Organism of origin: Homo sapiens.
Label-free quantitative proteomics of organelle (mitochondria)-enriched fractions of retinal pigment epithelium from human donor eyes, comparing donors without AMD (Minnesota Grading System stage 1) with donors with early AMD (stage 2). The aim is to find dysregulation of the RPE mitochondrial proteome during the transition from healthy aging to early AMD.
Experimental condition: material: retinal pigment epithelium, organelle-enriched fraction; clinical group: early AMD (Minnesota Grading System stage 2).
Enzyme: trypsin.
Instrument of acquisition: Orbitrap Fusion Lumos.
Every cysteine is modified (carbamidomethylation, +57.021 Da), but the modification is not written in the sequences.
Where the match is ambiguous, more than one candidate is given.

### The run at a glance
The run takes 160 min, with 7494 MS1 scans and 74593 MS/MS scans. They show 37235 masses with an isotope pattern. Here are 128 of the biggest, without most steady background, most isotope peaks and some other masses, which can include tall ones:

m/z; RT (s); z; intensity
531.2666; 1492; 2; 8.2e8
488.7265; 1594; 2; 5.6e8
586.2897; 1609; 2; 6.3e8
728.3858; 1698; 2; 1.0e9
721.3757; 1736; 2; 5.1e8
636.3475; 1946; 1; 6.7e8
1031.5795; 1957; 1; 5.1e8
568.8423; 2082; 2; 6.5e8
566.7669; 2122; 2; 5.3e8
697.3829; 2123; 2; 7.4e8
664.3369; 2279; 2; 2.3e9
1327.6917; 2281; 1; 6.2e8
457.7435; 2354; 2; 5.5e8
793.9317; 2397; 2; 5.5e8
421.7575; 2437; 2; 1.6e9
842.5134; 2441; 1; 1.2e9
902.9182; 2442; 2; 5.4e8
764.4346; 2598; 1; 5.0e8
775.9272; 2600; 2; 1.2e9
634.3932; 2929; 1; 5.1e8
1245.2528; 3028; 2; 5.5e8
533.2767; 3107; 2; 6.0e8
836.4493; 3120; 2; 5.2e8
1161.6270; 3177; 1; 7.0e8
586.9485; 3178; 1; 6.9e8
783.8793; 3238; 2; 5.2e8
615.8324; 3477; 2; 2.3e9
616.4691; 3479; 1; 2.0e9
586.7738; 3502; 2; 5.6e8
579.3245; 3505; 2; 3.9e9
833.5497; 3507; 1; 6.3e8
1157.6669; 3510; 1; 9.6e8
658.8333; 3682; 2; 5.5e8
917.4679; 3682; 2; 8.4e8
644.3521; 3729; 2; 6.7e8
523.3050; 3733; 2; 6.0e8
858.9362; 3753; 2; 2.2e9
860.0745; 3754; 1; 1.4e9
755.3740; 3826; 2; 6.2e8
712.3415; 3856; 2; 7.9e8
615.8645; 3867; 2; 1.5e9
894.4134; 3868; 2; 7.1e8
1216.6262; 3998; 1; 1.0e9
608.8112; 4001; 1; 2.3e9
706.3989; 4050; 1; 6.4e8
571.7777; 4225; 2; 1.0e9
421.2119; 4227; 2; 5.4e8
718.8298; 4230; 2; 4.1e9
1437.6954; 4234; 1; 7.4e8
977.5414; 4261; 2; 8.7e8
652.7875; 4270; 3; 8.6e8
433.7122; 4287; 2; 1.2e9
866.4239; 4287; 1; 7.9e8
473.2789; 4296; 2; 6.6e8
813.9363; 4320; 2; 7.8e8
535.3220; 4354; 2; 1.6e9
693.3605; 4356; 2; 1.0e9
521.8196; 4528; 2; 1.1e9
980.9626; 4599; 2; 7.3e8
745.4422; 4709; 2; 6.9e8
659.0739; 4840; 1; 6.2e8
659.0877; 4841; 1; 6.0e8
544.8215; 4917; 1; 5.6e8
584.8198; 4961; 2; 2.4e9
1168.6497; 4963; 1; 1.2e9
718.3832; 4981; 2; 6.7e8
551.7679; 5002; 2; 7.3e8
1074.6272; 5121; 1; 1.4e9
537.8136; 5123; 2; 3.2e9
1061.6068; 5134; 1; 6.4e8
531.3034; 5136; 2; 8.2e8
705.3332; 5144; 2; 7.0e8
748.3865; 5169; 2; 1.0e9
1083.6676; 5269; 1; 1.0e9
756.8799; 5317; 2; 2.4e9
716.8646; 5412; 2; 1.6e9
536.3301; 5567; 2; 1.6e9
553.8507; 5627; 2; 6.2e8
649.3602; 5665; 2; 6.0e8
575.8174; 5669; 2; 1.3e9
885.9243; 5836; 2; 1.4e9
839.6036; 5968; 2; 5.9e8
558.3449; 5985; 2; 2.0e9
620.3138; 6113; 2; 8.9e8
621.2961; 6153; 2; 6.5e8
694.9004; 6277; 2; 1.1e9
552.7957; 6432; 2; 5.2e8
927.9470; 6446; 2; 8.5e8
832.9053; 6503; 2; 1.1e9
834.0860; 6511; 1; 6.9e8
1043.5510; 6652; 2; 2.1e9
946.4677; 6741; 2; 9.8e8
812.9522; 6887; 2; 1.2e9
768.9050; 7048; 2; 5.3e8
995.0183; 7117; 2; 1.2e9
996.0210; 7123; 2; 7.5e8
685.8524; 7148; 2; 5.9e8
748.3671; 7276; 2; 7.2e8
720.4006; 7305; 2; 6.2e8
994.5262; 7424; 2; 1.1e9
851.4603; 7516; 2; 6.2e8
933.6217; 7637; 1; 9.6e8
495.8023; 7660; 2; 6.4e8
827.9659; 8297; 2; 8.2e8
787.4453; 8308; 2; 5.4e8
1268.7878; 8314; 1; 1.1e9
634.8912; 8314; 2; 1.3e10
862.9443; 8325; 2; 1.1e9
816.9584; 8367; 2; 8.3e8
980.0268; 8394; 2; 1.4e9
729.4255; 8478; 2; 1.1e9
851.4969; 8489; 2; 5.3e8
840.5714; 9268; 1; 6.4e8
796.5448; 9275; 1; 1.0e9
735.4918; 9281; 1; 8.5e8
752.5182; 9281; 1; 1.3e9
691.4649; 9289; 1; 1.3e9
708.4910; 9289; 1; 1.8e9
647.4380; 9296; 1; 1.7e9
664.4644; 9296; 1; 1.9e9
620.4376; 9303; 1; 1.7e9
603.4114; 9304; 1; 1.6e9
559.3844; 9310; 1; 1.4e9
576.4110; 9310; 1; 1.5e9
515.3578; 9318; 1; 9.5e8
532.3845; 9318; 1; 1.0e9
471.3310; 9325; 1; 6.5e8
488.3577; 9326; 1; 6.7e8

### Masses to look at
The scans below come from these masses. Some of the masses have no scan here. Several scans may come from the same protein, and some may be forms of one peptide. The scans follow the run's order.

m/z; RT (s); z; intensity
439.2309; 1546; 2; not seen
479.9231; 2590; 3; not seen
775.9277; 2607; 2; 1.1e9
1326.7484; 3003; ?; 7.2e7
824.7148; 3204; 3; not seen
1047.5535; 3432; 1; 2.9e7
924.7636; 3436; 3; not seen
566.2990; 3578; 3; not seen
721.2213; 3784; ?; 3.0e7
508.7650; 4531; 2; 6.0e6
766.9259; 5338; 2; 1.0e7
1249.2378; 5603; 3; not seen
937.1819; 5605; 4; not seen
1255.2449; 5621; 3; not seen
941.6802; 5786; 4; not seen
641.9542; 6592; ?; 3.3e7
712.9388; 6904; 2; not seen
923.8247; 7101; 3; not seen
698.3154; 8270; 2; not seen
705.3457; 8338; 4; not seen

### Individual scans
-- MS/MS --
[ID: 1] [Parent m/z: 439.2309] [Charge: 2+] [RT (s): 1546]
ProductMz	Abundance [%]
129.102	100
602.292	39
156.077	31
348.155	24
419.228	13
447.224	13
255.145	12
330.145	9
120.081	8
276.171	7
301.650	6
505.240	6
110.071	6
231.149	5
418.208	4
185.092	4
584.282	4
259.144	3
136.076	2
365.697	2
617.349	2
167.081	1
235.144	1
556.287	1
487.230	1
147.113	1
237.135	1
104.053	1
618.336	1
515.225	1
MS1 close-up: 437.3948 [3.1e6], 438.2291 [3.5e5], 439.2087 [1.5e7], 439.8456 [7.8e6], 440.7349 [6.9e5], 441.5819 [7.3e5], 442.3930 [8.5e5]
Marked peaks: H immonium = 110.071 | F immonium = 120.081 | Y immonium = 136.076 | y1 = 156.077 | int(PS-H2O) = 167.081 | int(PS) = 185.092 | y2-H2O = 237.135 | y2 = 255.145 | b2-NH3 = 259.144 | b2 = 276.171 | y5 2+ = 301.650 | int(PSY-H2O) = 330.145 | int(PSY) = 348.155 | y6 2+ = 365.697 | y3 = 418.208 | int(PSYV) = 447.224 | y4-H2O = 487.230 | y4 = 505.240 | y5-H2O = 584.282 | y5 = 602.292
Peptide: FKPSYVH
Probability correct: 0.99
Protein: Retinoid isomerohydrolase (RPE65, Q16518)

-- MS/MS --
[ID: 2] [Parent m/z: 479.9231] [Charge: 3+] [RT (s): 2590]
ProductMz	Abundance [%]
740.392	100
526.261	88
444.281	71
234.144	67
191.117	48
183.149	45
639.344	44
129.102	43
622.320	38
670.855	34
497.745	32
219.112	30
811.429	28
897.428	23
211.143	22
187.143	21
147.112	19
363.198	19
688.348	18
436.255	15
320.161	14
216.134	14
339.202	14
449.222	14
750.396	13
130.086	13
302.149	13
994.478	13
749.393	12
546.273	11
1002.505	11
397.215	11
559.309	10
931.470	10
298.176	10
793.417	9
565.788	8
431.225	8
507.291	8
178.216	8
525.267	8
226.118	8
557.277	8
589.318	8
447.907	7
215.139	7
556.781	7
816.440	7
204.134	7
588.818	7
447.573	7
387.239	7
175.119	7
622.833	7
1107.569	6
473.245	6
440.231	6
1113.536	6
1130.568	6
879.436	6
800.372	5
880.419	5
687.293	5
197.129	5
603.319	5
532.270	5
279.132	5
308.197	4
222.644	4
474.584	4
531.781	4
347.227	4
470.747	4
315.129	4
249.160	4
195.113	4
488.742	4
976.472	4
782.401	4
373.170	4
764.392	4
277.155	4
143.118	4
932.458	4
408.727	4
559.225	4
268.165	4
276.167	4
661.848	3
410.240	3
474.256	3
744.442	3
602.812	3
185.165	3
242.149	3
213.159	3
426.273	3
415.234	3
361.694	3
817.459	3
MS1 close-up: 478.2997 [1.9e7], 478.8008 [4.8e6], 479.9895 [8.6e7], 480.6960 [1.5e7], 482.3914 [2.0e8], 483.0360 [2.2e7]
Marked peaks: y1-H2O = 129.102 | y1-NH3 = 130.086 | y1 = 147.112 | b2 = 195.113 | y2-H2O = 216.134 | y4 2+ = 222.644 | y2 = 234.144 | int(PIS) = 298.176 | b3 = 308.197 | int(QAD) = 315.129 | int(PLQ) = 339.202 | y3 = 347.227 | int(DKE) = 373.170 | y7 2+ = 408.727 | int(PLQA) = 410.240 | y4-H2O = 426.273 | b8-H2O 2+ = 431.225 | b4 = 436.255 | b8 2+ = 440.231 | y4 = 444.281 | y12 3+ = 447.573 | y12 3+ iso1 = 447.907 | b9-H2O 2+ = 488.742 | b9 2+ = 497.745 | b5 = 507.291 | int(PLQAD) = 525.267 | b10 2+ = 546.273 | y10-H2O 2+ = 556.781 | y10-NH3 2+ = 557.277 | y5 = 559.309 | y10 2+ = 565.788 | b11 2+ = 602.812 | b6 = 622.320 | y12-H2O 2+ = 661.848 | y12 2+ = 670.855 | y6 = 688.348 | y7 = 816.440 | y8 = 931.470 | b9-H2O = 976.472 | b9 = 994.478 | y9 = 1002.505 | y10-NH3 = 1113.536 | y10 = 1130.568
Peptide: PPLQADKEDPISK
Probability correct: 0.99
Protein: Retinoid isomerohydrolase (RPE65, Q16518)

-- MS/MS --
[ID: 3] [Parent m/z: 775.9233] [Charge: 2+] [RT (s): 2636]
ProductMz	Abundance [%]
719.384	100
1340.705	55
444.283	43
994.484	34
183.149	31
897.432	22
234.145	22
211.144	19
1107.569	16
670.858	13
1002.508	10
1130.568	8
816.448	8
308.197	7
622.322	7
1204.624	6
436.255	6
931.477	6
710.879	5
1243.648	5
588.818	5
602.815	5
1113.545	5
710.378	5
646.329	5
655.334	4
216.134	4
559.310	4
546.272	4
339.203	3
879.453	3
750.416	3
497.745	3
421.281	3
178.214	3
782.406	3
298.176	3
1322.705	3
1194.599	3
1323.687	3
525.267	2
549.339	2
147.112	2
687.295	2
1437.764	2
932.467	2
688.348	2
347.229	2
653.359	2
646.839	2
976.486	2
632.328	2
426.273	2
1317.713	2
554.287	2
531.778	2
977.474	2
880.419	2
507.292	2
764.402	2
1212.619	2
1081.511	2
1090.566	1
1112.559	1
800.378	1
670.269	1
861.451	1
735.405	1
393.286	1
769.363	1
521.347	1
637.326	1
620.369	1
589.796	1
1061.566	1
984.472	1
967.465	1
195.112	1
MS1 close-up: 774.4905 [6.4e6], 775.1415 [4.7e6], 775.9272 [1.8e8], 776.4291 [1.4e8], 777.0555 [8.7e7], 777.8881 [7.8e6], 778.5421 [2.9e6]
Against scan 2, the neutral mass is about 113.08 Da heavier. Shared peaks include scan 2's y4, y5, y6, y7, y8, y9, y10 and y12 2+. Moved by the same mass: scan 2's b2 to 308.197 (b3 here), b3 to 421.281 (b4 here), b4 to 549.339 (b5 here), b6 to 735.405 (b7 here), b9 to 1107.569 (b10 here).
Marked peaks: y1 = 147.112 | a2 = 183.149 | int(PP) = 195.112 | b2 = 211.144 | y2-H2O = 216.134 | y2 = 234.145 | int(PIS) = 298.176 | b3 = 308.197 | int(PLQ) = 339.203 | y3 = 347.229 | a4 = 393.286 | b4 = 421.281 | y4-H2O = 426.273 | int(PPLQ) = 436.255 | y4 = 444.283 | int(PPLQA) = 507.292 | a5 = 521.347 | int(PLQAD) = 525.267 | b5 = 549.339 | b10 2+ = 554.287 | y5 = 559.310 | b11 2+ = 602.815 | int(PPLQAD) = 622.322 | int(PLQADK) = 653.359 | y12 2+ = 670.858 | y6 = 688.348 | y13-H2O 2+ = 710.378 | y13-H2O 2+ iso1 = 710.879 | y13 2+ = 719.384 | b7 = 735.405 | y7 = 816.448 | y8 = 931.477 | y9 = 1002.508 | b10 = 1107.569 | y10-H2O = 1112.559 | y10-NH3 = 1113.545 | y10 = 1130.568 | b11 = 1204.624 | y11 = 1243.648 | b12 = 1317.713 | y12-H2O = 1322.705 | y12-NH3 = 1323.687 | y12 = 1340.705 | y13 = 1437.764
Peptide: IPPLQADKEDPISK
Probability correct: 0.99
Protein: Retinoid isomerohydrolase (RPE65, Q16518)

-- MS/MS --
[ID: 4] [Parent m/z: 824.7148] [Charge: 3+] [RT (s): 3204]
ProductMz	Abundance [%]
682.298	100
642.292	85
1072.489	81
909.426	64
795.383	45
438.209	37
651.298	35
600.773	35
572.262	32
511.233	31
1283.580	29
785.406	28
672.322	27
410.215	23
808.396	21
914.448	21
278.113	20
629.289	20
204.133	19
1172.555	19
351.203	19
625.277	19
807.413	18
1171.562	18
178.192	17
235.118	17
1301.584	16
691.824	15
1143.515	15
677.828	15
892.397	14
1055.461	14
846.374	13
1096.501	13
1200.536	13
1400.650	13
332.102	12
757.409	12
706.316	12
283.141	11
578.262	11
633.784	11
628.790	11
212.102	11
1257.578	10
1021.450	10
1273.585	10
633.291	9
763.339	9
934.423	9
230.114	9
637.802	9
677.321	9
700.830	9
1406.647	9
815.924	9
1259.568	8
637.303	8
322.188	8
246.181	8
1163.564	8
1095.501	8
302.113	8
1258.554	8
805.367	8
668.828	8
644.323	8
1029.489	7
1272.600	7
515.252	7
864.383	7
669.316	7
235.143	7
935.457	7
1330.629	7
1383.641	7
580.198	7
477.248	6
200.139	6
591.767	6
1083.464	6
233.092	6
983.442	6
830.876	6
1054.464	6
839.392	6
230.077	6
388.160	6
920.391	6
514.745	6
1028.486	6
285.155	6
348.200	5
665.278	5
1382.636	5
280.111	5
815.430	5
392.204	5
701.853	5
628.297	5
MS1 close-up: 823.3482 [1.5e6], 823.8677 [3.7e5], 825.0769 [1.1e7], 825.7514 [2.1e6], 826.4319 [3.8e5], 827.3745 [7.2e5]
Marked peaks: y2 = 204.133 | b3-H2O = 212.102 | int(ND) = 230.077 | b3 = 230.114 | int(HP) = 235.118 | int(YN) = 278.113 | b4-H2O = 283.141 | int(NIG) = 285.155 | int(GNC) = 332.102 | y3 = 351.203 | a5 = 410.215 | b5 = 438.209 | int(PHIE) = 477.248 | y4 = 511.233 | b10 2+ = 514.745 | b10 2+ iso1 = 515.252 | b11 2+ = 572.262 | b12-H2O 2+ = 591.767 | b12 2+ = 600.773 | y5 = 625.277 | y11-NH3 2+ = 628.297 | b13-H2O 2+ = 642.292 | a7 = 644.323 | b13 2+ = 651.298 | y6-NH3 = 665.278 | b7 = 672.322 | y6 = 682.298 | b14-H2O 2+ = 691.824 | b14 2+ = 700.830 | int(PHIEND) = 706.316 | a8 = 757.409 | b8 = 785.406 | y7 = 795.383 | b16-NH3 2+ = 830.876 | b16 2+ = 839.392 | y8-NH3 = 892.397 | y8 = 909.426 | b9 = 914.448 | b10 = 1028.486 | b10 iso1 = 1029.489 | y9-NH3 = 1055.461 | y9 = 1072.489 | b11 = 1143.515 | y10 = 1171.562 | y10 iso1 = 1172.555 | b12 = 1200.536 | y11 = 1272.600 | a13 = 1273.585 | b13-H2O = 1283.580 | b13 = 1301.584 | b14-H2O = 1382.636 | b14-NH3 = 1383.641 | b14 = 1400.650
Peptide: GATAHPHIENDGTVYNIGNCFGK
Probability correct: 0.99
Protein: Retinoid isomerohydrolase (RPE65, Q16518)

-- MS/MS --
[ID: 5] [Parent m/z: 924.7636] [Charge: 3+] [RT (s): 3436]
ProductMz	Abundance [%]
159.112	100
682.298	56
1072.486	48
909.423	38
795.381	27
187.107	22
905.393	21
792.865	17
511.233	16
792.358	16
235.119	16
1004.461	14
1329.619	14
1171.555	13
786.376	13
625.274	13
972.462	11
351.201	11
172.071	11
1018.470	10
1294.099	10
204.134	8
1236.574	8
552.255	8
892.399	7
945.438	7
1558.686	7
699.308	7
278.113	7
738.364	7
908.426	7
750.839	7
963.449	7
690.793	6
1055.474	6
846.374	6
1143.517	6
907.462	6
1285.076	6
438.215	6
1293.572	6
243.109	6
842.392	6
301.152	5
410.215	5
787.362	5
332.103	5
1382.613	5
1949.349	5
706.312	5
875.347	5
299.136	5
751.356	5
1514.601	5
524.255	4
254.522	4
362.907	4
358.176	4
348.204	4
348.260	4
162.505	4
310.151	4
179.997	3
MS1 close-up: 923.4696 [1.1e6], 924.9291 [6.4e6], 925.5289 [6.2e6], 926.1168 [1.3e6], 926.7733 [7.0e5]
Compared with scan 4, this peptide measures about 300.15 Da heavier. Recurring here: that scan's y3, y4, y5, y6, y7, y8, y9 and y10. Moved by the same mass, divided by the ion's charge: that scan's b7 to 972.462 (b10 here), b12 2+ to 750.839 (b15 2+ here).
Marked peaks: a2 = 159.112 | int(NG) = 172.071 | b2 = 187.107 | y2 = 204.134 | int(HP) = 235.119 | int(NGA) = 243.109 | int(YN) = 278.113 | b3 = 301.152 | int(TAH) = 310.151 | int(GNC) = 332.103 | int(PHI) = 348.204 | y3 = 351.201 | b4 = 358.176 | y4 = 511.233 | y5 = 625.274 | y6 = 682.298 | int(PHIEND) = 706.312 | b15 2+ = 750.839 | b16-H2O 2+ = 792.358 | b16-H2O 2+ iso1 = 792.865 | y7 = 795.381 | b17-NH3 2+ = 842.392 | y8-NH3 = 892.399 | y8 = 909.423 | b10 = 972.462 | y9 = 1072.486 | y10 = 1171.555 | y23 2+ = 1236.574 | b24 2+ = 1285.076 | y12 = 1329.619 | y14 = 1558.686
Peptide: SVNGATAHPHIENDGTVYNIGNCFGK
Probability correct: 0.99
Protein: Retinoid isomerohydrolase (RPE65, Q16518)

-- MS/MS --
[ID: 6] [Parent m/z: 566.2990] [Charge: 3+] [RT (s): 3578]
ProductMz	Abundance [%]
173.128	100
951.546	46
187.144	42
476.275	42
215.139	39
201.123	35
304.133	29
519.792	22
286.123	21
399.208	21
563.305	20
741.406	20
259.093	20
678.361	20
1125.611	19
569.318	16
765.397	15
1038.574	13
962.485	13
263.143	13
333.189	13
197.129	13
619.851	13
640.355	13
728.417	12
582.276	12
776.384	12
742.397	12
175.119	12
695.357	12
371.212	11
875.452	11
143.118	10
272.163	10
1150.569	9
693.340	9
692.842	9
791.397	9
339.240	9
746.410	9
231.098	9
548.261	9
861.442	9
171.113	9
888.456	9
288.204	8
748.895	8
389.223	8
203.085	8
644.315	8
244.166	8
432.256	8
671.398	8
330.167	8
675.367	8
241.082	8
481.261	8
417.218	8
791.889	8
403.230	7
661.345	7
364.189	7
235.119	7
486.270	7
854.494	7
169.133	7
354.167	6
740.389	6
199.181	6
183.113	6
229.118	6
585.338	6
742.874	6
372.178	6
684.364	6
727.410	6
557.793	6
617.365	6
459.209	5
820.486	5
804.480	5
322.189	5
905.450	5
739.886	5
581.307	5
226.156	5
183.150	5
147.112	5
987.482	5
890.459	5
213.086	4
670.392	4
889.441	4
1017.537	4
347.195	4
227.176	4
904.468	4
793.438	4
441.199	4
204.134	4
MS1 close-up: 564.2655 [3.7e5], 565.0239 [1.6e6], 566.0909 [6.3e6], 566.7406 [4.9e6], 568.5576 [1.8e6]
Marked peaks: a2 = 173.128 | y1 = 175.119 | b2-H2O = 183.113 | b2 = 201.123 | b3 = 330.167 | y3 = 333.189 | int(EEL-H2O) = 354.167 | int(EEL) = 372.178 | y4 = 432.256 | b4-H2O = 441.199 | b4 = 459.209 | y9 2+ = 476.275 | y10 2+ = 519.792 | y11 2+ = 563.305 | y5 = 569.318 | y12 2+ = 619.851 | y6 = 640.355 | y13-H2O 2+ = 675.367 | y13 2+ = 684.364 | y14-H2O 2+ = 739.886 | y14-NH3 2+ = 740.389 | y7 = 741.406 | y14 2+ = 748.895 | y8 = 854.494 | y9 = 951.546 | y10 = 1038.574 | y11 = 1125.611
Peptide: TVEELSSPLTAHVTGR
Probability correct: 0.99
Protein: Retinoid isomerohydrolase (RPE65, Q16518)

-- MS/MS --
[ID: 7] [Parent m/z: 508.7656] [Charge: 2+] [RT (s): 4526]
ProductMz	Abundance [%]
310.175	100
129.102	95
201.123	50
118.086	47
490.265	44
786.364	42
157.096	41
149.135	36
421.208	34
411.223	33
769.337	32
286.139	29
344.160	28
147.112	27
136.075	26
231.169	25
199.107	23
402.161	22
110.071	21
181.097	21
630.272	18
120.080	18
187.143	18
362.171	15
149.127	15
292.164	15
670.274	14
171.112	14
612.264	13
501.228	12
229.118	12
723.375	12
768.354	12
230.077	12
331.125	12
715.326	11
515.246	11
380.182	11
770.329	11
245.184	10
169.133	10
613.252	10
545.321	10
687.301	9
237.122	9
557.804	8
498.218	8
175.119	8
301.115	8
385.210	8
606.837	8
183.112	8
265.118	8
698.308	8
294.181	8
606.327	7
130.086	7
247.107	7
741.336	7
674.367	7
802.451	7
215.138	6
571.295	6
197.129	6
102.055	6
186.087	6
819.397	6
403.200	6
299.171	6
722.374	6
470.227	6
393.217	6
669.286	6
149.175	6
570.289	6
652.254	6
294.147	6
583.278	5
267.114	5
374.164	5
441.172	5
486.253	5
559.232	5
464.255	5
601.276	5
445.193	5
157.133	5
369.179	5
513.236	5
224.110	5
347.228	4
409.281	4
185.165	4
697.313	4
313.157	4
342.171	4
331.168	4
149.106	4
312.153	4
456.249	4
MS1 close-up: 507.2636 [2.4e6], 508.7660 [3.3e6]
Marked peaks: E immonium = 102.055 | y1 = 118.086 | a2 = 129.102 | b2 = 157.096 | y2 = 231.169 | b3 = 286.139 | int(NAL) = 299.171 | int(DNA) = 301.115 | int(TDN) = 331.125 | b4 = 385.210 | int(TDNA) = 402.161 | int(EVTD) = 445.193 | b5 = 486.253 | b6-H2O = 583.278 | b6 = 601.276 | b7-H2O = 697.313 | b7-NH3 = 698.308 | b7 = 715.326 | b8-H2O = 768.354 | b8-NH3 = 769.337 | b8 = 786.364
Peptide: GVEVTDNALV
Probability correct: 0.99
Protein: Retinoid isomerohydrolase (RPE65, Q16518)

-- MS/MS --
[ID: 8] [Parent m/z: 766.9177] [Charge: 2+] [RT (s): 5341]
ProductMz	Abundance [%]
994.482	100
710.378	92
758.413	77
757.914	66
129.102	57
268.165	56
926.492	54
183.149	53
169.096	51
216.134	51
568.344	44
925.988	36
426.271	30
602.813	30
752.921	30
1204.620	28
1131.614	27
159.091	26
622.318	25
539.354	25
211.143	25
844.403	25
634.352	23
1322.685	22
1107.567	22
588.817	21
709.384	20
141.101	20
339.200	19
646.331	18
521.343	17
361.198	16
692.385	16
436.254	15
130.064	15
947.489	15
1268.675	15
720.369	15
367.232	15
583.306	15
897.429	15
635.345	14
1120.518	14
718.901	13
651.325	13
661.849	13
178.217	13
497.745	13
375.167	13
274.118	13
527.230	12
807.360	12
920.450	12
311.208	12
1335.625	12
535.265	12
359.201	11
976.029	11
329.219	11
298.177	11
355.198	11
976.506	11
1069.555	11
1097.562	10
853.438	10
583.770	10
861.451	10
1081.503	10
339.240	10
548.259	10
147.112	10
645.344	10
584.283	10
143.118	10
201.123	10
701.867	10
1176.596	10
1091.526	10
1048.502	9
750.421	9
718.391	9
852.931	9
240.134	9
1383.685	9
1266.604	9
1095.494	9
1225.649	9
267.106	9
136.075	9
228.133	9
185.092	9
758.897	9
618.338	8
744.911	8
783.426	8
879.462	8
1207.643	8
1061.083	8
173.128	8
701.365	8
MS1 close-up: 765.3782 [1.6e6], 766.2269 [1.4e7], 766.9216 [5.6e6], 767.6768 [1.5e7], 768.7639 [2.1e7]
Marked peaks: -
Peptide: not identified

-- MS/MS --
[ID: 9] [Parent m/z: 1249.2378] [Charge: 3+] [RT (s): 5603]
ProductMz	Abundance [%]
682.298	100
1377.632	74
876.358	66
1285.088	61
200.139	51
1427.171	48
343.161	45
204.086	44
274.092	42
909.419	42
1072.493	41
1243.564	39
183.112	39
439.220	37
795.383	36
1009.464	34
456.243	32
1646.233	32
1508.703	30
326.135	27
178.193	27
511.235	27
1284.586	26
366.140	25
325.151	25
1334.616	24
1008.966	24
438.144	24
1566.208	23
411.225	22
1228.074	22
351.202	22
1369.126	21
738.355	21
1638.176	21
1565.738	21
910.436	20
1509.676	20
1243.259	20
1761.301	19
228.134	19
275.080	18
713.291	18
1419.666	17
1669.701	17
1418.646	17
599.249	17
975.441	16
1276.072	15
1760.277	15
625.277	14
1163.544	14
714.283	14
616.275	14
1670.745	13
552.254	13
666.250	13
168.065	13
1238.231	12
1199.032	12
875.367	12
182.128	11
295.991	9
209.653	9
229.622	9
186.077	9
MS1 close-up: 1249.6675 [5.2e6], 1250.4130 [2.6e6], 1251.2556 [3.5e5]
Compared with scan 5, this peptide measures about 973.42 Da heavier. Shared peaks include scan 5's y3, y4, y5, y6, y7, y8 and y9.
Marked peaks: a2 = 200.139 | b2 = 228.134 | int(CN) = 275.080 | b3-H2O = 325.151 | b3-NH3 = 326.135 | b3 = 343.161 | y3 = 351.202 | int(CNY) = 438.144 | b4-NH3 = 439.220 | b4 = 456.243 | y4 = 511.235 | b5-NH3 = 599.249 | b5 = 616.275 | y5 = 625.277 | y6 = 682.298 | b6-NH3 = 713.291 | y7 = 795.383 | b7-H2O = 875.367 | b7-NH3 = 876.358 | y8 = 909.419 | y18 2+ = 1008.966 | y18 2+ iso1 = 1009.464 | y9 = 1072.493 | y21 2+ = 1163.544 | p-NH3 3+ = 1243.564 | y24-NH3 2+ = 1276.072 | y24 2+ = 1284.586 | y24 2+ iso1 = 1285.088 | y26-NH3 2+ = 1369.126 | y26 2+ = 1377.632 | y27-NH3 2+ = 1418.646 | y27 2+ = 1427.171 | y28 2+ = 1508.703 | y29 2+ = 1565.738
Peptide: QVDLCNYVSVNGATAHPHIEND(-h2o)GTVYNIGNCFGK
Probability correct: 0.55
Other candidates: QVDLCNYVSVNGATAHPHIENDGT(-h2o)VYNIGNCFGK, 0.25; QVDLCNYVSVNGATAHPHIE(-h2o)NDGTVYNIGNCFGK, 0.10
Protein: Retinoid isomerohydrolase (RPE65, Q16518)

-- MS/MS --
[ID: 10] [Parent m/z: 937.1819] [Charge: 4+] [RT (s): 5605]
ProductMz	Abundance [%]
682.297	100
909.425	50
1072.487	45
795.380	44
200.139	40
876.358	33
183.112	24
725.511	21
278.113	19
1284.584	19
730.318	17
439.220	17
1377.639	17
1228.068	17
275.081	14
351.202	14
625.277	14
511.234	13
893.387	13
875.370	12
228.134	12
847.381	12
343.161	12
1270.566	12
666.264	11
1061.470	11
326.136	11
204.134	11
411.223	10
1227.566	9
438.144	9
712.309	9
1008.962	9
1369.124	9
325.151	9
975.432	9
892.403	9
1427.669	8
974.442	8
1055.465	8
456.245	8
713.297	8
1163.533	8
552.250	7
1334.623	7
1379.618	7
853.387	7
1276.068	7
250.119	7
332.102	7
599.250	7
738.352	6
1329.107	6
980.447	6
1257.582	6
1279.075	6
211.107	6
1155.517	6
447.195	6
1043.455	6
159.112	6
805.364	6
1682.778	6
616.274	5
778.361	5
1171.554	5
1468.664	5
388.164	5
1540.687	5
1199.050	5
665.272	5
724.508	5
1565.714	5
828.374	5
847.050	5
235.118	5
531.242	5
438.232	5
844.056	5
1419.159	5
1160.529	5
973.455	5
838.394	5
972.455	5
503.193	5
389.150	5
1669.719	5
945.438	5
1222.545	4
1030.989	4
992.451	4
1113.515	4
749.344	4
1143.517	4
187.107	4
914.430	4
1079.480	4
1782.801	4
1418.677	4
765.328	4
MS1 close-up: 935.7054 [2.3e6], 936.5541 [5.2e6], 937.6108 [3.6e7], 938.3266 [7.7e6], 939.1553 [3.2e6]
Relative to scan 5, this peptide measures about 973.43 Da heavier. Shared peaks include scan 5's y3, y4, y5, y6, y7, y8, y9 and y10.
Marked peaks: y2-NH3 = 187.107 | a2 = 200.139 | y2 = 204.134 | b2-NH3 = 211.107 | b2 = 228.134 | int(HP) = 235.118 | int(NY-CO) = 250.119 | int(CN) = 275.081 | int(NY) = 278.113 | b3-H2O = 325.151 | b3-NH3 = 326.136 | int(GNC) = 332.102 | b3 = 343.161 | y3 = 351.202 | int(LCN) = 388.164 | int(DLC) = 389.150 | int(CNY) = 438.144 | b4-H2O = 438.232 | b4-NH3 = 439.220 | b4 = 456.245 | int(DLCN) = 503.193 | y4 = 511.234 | b5-NH3 = 599.250 | b5 = 616.274 | y5 = 625.277 | y6-NH3 = 665.272 | y6 = 682.297 | b6-H2O = 712.309 | b6-NH3 = 713.297 | b6 = 730.318 | y7-NH3 = 778.361 | y7 = 795.380 | b7-H2O = 875.370 | b7-NH3 = 876.358 | y8-NH3 = 892.403 | b7 = 893.387 | y8 = 909.425 | b18-H2O 2+ = 973.455 | b8-H2O = 974.442 | b8-NH3 = 975.432 | b8 = 992.451 | y18 2+ = 1008.962 | y9-NH3 = 1055.465 | b9-H2O = 1061.470 | y9 = 1072.487 | b9 = 1079.480 | y21 2+ = 1163.533 | y10 = 1171.554 | y22 2+ = 1199.050 | y23 2+ = 1227.566 | y23 2+ iso1 = 1228.068 | y24-NH3 2+ = 1276.068 | b24-H2O 2+ = 1279.075 | y24 2+ = 1284.584 | b25-NH3 2+ = 1329.107 | y26-NH3 2+ = 1369.124 | y26 2+ = 1377.639 | b26 2+ = 1419.159 | y14 = 1540.687 | y29 2+ = 1565.714 | y15 = 1669.719 | y16 = 1782.801
Peptide: QVDLCNYVSVNGATAHPHIEND(-h2o)GTVYNIGNCFGK
Probability correct: 0.55
Other candidates: QVDLCNYVSVNGATAHPHIENDGT(-h2o)VYNIGNCFGK, 0.25; QVDLCNYVSVNGATAHPHIE(-h2o)NDGTVYNIGNCFGK, 0.05; none of these, 0.15
Protein: Retinoid isomerohydrolase (RPE65, Q16518)

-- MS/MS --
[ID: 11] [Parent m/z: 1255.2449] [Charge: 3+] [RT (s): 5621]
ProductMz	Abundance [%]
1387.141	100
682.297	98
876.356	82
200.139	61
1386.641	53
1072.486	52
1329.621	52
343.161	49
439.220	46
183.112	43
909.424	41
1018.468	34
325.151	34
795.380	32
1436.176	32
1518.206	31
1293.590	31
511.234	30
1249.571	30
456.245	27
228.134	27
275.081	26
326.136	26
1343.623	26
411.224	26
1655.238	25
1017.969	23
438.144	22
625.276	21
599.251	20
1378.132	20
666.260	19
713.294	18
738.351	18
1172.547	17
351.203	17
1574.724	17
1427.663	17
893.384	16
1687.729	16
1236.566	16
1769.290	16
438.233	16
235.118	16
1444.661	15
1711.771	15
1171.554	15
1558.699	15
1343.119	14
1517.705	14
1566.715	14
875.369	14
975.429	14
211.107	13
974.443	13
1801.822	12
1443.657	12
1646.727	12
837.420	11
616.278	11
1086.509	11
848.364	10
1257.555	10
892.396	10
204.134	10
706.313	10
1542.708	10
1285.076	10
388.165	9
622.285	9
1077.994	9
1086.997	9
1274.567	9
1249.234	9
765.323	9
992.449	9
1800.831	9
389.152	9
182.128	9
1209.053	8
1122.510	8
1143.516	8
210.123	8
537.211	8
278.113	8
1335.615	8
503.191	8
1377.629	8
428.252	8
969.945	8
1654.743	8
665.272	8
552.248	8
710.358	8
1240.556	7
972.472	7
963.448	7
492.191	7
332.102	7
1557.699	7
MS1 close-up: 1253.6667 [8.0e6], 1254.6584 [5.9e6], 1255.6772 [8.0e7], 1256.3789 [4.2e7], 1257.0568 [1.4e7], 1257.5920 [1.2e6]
Against scan 5, the neutral mass is about 991.44 Da heavier. The peaks in common include that scan's y6, y7, y8, y9, y10, y12, y14 and y23 2+.
Marked peaks: a2 = 200.139 | y2 = 204.134 | b2-H2O = 210.123 | b2-NH3 = 211.107 | b2 = 228.134 | int(HP) = 235.118 | int(CN) = 275.081 | int(NY) = 278.113 | b3-H2O = 325.151 | b3-NH3 = 326.136 | int(GNC) = 332.102 | b3 = 343.161 | y3 = 351.203 | int(LCN) = 388.165 | a4 = 428.252 | int(CNY) = 438.144 | b4-H2O = 438.233 | b4-NH3 = 439.220 | b4 = 456.245 | int(DLCN) = 503.191 | y4 = 511.234 | int(CNYV) = 537.211 | b5-NH3 = 599.251 | b5 = 616.278 | y5 = 625.276 | y6-NH3 = 665.272 | y6 = 682.297 | int(PHIEND) = 706.313 | b6-NH3 = 713.294 | y7 = 795.380 | b7-H2O = 875.369 | b7-NH3 = 876.356 | y8-NH3 = 892.396 | b7 = 893.384 | y8 = 909.424 | b8-H2O = 974.443 | b8-NH3 = 975.429 | b8 = 992.449 | y18 2+ = 1017.969 | y18 2+ iso1 = 1018.468 | y9 = 1072.486 | y19-NH3 2+ = 1077.994 | y19 2+ = 1086.509 | y10 = 1171.554 | y21 2+ = 1172.547 | b22-H2O 2+ = 1209.053 | y23 2+ = 1236.566 | p-H2O 3+ = 1249.234 | p-NH3 3+ = 1249.571 | y24-NH3 2+ = 1285.076 | y24 2+ = 1293.590 | y12 = 1329.621 | y25 2+ = 1343.119 | y25 2+ iso1 = 1343.623 | y26-H2O 2+ = 1377.629 | y26-NH3 2+ = 1378.132 | y26 2+ = 1386.641 | y26 2+ iso1 = 1387.141 | y27-NH3 2+ = 1427.663 | y27 2+ = 1436.176 | y13 = 1444.661 | y28 2+ = 1517.705 | y28 2+ iso1 = 1518.206 | y14 = 1558.699 | y29 2+ = 1574.724 | y30 2+ = 1654.743 | y30 2+ iso1 = 1655.238 | y15 = 1687.729 | b16-H2O = 1711.771 | y16 = 1800.831 | y16 iso1 = 1801.822
Peptide: QVDLCNYVSVNGATAHPHIENDGTVYNIGNCFGK
Probability correct: 0.99
Protein: Retinoid isomerohydrolase (RPE65, Q16518)

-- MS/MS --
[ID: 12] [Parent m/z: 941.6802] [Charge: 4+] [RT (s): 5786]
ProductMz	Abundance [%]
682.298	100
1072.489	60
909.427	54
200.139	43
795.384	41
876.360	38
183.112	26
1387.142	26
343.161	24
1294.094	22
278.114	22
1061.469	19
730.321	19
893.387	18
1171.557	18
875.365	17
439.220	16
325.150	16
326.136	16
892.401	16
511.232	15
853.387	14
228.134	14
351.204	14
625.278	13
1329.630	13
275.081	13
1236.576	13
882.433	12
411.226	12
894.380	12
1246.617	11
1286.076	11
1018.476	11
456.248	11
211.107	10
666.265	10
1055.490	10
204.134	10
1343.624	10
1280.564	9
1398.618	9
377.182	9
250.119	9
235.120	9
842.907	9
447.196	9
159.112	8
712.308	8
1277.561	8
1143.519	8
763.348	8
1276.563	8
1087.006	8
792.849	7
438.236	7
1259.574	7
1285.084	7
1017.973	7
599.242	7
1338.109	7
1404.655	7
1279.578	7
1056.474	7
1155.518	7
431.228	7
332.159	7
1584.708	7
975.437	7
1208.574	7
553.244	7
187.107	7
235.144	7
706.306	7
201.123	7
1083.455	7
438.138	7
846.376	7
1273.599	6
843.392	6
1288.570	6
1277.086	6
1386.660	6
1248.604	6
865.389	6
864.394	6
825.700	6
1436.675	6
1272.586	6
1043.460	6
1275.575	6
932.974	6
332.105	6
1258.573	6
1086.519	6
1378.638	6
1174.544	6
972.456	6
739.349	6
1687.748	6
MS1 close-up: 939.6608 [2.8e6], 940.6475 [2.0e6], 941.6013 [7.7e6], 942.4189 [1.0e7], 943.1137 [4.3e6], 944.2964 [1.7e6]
The same neutral mass as scan 11, at another charge, but 3 min later. Shared peaks include that scan's y9, y10, y12, y15, y18 2+, y19 2+, y23 2+ and y26 2+.
Marked peaks: int(TV-H2O) = 183.112 | y2-NH3 = 187.107 | a2 = 200.139 | int(TV) = 201.123 | y2 = 204.134 | b2-NH3 = 211.107 | b2 = 228.134 | int(HP) = 235.120 | int(NY-CO) = 250.119 | int(CN) = 275.081 | int(NY) = 278.114 | b3-H2O = 325.150 | b3-NH3 = 326.136 | int(GNC) = 332.105 | b3 = 343.161 | y3 = 351.204 | int(NYV) = 377.182 | b4-H2O = 438.236 | b4-NH3 = 439.220 | b4 = 456.248 | y4 = 511.232 | b5-NH3 = 599.242 | y5 = 625.278 | y6 = 682.298 | b6-H2O = 712.308 | b6 = 730.321 | y7 = 795.384 | b16 2+ = 865.389 | b7-H2O = 875.365 | b7-NH3 = 876.360 | y8-NH3 = 892.401 | b7 = 893.387 | y8 = 909.427 | b8-NH3 = 975.437 | y18 2+ = 1017.973 | y18 2+ iso1 = 1018.476 | b9-H2O = 1061.469 | y9 = 1072.489 | y19 2+ = 1086.519 | y10 = 1171.557 | y23 2+ = 1236.576 | y11 = 1272.586 | y11 iso1 = 1273.599 | b11-NH3 = 1275.575 | y24-NH3 2+ = 1285.084 | b24-NH3 2+ = 1288.570 | y12 = 1329.630 | b25-NH3 2+ = 1338.109 | y26 2+ = 1386.660 | y15 = 1687.748
Peptide: QVDLCNYVSVNGATAHPHIENDGTVYNIGNCFGK
Probability correct: 0.99
Protein: Retinoid isomerohydrolase (RPE65, Q16518)

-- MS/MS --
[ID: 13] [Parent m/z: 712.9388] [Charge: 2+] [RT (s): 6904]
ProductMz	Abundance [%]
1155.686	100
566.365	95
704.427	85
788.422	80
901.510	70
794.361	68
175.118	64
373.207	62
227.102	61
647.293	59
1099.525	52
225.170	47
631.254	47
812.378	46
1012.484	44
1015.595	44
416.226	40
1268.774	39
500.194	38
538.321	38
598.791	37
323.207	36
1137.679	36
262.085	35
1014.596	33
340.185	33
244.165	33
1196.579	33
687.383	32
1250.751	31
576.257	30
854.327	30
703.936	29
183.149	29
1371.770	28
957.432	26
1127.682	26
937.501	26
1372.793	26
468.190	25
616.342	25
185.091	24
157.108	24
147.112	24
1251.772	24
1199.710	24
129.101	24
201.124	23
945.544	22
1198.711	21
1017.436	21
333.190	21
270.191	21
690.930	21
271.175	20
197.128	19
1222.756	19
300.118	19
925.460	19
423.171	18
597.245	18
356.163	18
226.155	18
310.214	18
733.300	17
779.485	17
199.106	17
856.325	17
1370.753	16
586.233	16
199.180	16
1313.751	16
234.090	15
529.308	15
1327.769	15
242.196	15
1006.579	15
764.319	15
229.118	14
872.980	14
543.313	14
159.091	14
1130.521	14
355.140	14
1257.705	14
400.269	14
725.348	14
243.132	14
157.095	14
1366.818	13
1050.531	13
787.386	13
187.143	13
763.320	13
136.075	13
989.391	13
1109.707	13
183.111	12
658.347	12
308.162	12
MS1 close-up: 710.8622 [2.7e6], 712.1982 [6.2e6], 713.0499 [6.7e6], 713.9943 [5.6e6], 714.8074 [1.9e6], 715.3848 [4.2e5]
Marked peaks: y1-H2O = 157.108 | W immonium = 159.091 | y1 = 175.118 | a2 = 242.196 | b2 = 270.191 | y2-NH3 = 271.175 | p-H2O 2+ = 703.936 | p-NH3 2+ = 704.427 | b6 = 779.485 | y8 = 945.544 | b9-H2O = 1006.579 | b10 = 1137.679 | y10 = 1155.686 | a11 = 1222.756 | b11 = 1250.751 | y11 = 1268.774
Peptide: RIPLWLTGSLLR
Probability correct: 0.99
Protein: Retinoid isomerohydrolase (RPE65, Q16518)

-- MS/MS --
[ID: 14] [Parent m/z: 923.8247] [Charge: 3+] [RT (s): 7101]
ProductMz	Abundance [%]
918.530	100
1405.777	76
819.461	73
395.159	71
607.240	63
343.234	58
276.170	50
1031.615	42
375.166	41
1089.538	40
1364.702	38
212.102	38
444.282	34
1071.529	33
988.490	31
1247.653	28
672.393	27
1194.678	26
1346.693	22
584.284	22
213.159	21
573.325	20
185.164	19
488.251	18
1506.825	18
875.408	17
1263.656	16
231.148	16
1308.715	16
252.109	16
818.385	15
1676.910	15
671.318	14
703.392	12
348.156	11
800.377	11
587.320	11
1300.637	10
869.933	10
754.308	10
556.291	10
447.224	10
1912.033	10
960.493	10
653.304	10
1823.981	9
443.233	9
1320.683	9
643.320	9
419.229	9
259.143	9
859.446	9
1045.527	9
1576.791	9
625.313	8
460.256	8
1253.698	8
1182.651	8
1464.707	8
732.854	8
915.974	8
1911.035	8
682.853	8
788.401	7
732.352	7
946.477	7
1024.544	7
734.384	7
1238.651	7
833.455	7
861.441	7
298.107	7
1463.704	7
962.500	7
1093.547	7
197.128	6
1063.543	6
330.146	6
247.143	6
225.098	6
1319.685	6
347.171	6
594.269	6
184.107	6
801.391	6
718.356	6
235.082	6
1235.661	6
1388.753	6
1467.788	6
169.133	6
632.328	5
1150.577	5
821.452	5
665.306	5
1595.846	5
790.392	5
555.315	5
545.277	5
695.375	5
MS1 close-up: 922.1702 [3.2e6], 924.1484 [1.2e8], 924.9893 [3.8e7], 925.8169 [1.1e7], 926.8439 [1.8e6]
Marked peaks: int(PV-CO) = 169.133 | int(PN-CO) = 184.107 | int(IV-CO) = 185.164 | int(PV) = 197.128 | int(PN) = 212.102 | int(IV) = 213.159 | int(HS) = 225.098 | int(VF) = 247.143 | b2-NH3 = 259.143 | b2 = 276.170 | int(PSY-H2O) = 330.146 | y3 = 343.234 | int(PSY) = 348.156 | int(PNY) = 375.166 | int(FGLT) = 419.229 | b4-NH3 = 443.233 | y4 = 444.282 | int(PSYV) = 447.224 | b4 = 460.256 | int(PNYI) = 488.251 | y5-H2O = 555.315 | y5 = 573.325 | int(PSYVH) = 584.284 | int(PNYIV) = 587.320 | b11 2+ = 632.328 | int(PSYVHS) = 671.318 | y6 = 672.393 | b12 2+ = 682.853 | y12 2+ = 703.392 | int(PNYIVF) = 734.384 | b14 2+ = 788.401 | y7 = 819.461 | b7 = 859.446 | b15 2+ = 869.933 | y8 = 918.530 | b8 = 946.477 | y18 2+ = 1024.544 | y9 = 1031.615 | b9 = 1093.547 | b10 = 1150.577 | y10 = 1194.678 | a11 = 1235.661 | y22-H2O 2+ = 1238.651 | y22 2+ = 1247.653 | b11 = 1263.656 | y11 = 1308.715 | b12-H2O = 1346.693 | b12 = 1364.702 | y12-NH3 = 1388.753 | y12 = 1405.777 | y13 = 1506.825 | y16 = 1823.981 | y17 = 1911.035 | y17 iso1 = 1912.033
Peptide: FKPSYVHSFGLTPNYIVFVETPVK
Probability correct: 0.99
Protein: Retinoid isomerohydrolase (RPE65, Q16518)

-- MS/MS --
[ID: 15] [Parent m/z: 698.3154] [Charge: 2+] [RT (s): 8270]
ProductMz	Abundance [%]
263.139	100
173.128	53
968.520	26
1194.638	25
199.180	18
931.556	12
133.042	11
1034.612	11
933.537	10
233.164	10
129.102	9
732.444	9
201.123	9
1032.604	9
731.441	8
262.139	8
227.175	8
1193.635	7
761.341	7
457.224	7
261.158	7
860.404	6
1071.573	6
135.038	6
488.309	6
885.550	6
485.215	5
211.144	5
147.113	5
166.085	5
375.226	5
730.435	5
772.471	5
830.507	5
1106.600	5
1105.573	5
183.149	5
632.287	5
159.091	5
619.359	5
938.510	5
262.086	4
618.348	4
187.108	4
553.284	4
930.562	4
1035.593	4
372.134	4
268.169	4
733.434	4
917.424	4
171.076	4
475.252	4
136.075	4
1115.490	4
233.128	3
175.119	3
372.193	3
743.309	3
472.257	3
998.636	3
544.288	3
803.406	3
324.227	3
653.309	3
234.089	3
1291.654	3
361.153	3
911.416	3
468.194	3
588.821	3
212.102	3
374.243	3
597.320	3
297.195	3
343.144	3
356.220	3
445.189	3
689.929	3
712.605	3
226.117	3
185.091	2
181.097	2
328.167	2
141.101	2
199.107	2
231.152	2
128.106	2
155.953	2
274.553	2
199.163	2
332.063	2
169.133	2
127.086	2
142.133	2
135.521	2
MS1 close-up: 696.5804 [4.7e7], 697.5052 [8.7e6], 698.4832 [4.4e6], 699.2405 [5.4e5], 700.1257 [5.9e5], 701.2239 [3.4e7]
Marked peaks: a1 = 133.042 | y1 = 166.085 | int(GPG) = 212.102 | y2 = 263.139 | b4 = 372.134 | a5 = 457.224 | b5 = 485.215 | b6 = 632.287 | b7-H2O = 743.309 | b7 = 761.341 | b8 = 860.404 | y8 = 911.416 | b9 = 917.424 | b11-H2O = 1115.490
Peptide: CGPGLFEVGSEPF
Probability correct: 0.99
Protein: Retinoid isomerohydrolase (RPE65, Q16518)

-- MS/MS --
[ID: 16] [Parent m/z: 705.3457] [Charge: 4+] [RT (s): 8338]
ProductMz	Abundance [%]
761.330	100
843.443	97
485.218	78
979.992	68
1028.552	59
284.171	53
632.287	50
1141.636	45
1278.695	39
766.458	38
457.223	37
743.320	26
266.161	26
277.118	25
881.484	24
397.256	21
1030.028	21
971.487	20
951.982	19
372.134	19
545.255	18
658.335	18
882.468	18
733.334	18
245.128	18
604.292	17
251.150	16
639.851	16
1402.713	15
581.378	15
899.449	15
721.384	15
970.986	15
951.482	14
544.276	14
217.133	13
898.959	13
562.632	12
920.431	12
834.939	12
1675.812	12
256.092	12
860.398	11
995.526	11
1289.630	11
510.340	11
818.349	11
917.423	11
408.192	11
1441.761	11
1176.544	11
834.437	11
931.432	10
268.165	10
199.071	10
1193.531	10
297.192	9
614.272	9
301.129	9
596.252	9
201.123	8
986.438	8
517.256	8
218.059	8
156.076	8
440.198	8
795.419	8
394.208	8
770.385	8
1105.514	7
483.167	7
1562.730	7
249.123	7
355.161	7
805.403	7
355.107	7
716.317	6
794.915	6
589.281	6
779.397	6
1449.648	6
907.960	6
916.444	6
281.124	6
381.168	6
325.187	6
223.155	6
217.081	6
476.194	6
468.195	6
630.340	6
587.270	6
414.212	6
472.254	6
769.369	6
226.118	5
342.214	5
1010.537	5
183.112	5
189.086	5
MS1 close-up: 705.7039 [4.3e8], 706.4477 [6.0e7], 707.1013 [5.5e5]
Compared with scan 15, the neutral mass is about 1422.74 Da heavier. Shared peaks include that scan's b4, b5, b6, b7, b8 and b9.
Marked peaks: int(SE-CO) = 189.086 | int(SE-H2O) = 199.071 | int(SE) = 217.081 | int(PF-CO) = 217.133 | b2 = 218.059 | int(HL-CO) = 223.155 | int(PF) = 245.128 | int(FE-CO) = 249.123 | int(HL) = 251.150 | y2-H2O = 266.161 | int(PGL) = 268.165 | int(FE) = 277.118 | y2 = 284.171 | int(YH) = 301.129 | int(GPGL) = 325.187 | b4 = 372.134 | y3 = 397.256 | int(PFY) = 408.192 | int(YHL) = 414.212 | a5 = 457.223 | b5 = 485.218 | y4 = 510.340 | int(PGLFE) = 544.276 | int(PFYH) = 545.255 | y14 3+ = 562.632 | y5 = 581.378 | a6 = 604.292 | b6-H2O = 614.272 | b6 = 632.287 | y11 2+ = 639.851 | int(PFYHL) = 658.335 | y12 2+ = 721.384 | a7 = 733.334 | b7-H2O = 743.320 | b7 = 761.330 | y7 = 766.458 | y13 2+ = 794.915 | y13 2+ iso1 = 795.419 | int(PFYHLF) = 805.403 | y14-H2O 2+ = 834.437 | y14-NH3 2+ = 834.939 | y14 2+ = 843.443 | b8 = 860.398 | y8 = 881.484 | y15-H2O 2+ = 898.959 | y15-NH3 2+ = 899.449 | y15 2+ = 907.960 | b9 = 917.423 | y16 2+ = 951.482 | y16 2+ iso1 = 951.982 | y17-H2O 2+ = 970.986 | y17-NH3 2+ = 971.487 | y17 2+ = 979.992 | b10-H2O = 986.438 | y9-H2O = 1010.537 | y9 = 1028.552 | y10 = 1141.636 | y11 = 1278.695 | y12 = 1441.761
Peptide: CGPGLFEVGSEPFYHLFDGQALLHK
Probability correct: 0.99
Protein: Retinoid isomerohydrolase (RPE65, Q16518)

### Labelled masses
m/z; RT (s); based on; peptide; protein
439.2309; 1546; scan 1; FKPSYVH; RPE65
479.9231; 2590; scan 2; PPLQADKEDPISK; RPE65
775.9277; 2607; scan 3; IPPLQADKEDPISK; RPE65
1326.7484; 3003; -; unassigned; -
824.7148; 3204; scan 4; GATAHPHIENDGTVYNIGNCFGK; RPE65
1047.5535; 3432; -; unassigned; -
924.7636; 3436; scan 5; SVNGATAHPHIENDGTVYNIGNCFGK; RPE65
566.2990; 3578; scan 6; TVEELSSPLTAHVTGR; RPE65
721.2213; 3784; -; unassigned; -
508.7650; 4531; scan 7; GVEVTDNALV; RPE65
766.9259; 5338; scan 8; unassigned; -
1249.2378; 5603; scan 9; QVDLCNYVSVNGATAHPHIEND(-h2o)GTVYNIGNCFGK (site uncertain); RPE65
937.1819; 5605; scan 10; QVDLCNYVSVNGATAHPHIEND(-h2o)GTVYNIGNCFGK (site uncertain); RPE65
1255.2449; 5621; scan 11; QVDLCNYVSVNGATAHPHIENDGTVYNIGNCFGK; RPE65
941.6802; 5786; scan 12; QVDLCNYVSVNGATAHPHIENDGTVYNIGNCFGK; RPE65
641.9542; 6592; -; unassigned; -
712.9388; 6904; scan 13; RIPLWLTGSLLR; RPE65
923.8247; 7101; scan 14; FKPSYVHSFGLTPNYIVFVETPVK; RPE65
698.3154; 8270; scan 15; CGPGLFEVGSEPF; RPE65
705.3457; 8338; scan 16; CGPGLFEVGSEPFYHLFDGQALLHK; RPE65

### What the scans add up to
- Scans 1, 2, 3, 4, 5, 6, 7, 9, 10, 11, 12, 13, 14, 15 and 16: 12 peptides of Retinoid isomerohydrolase (RPE65, Q16518). These scans cover residues 18-69, 125-134, 165-198, 209-222 and 235-258 of its 533 residues.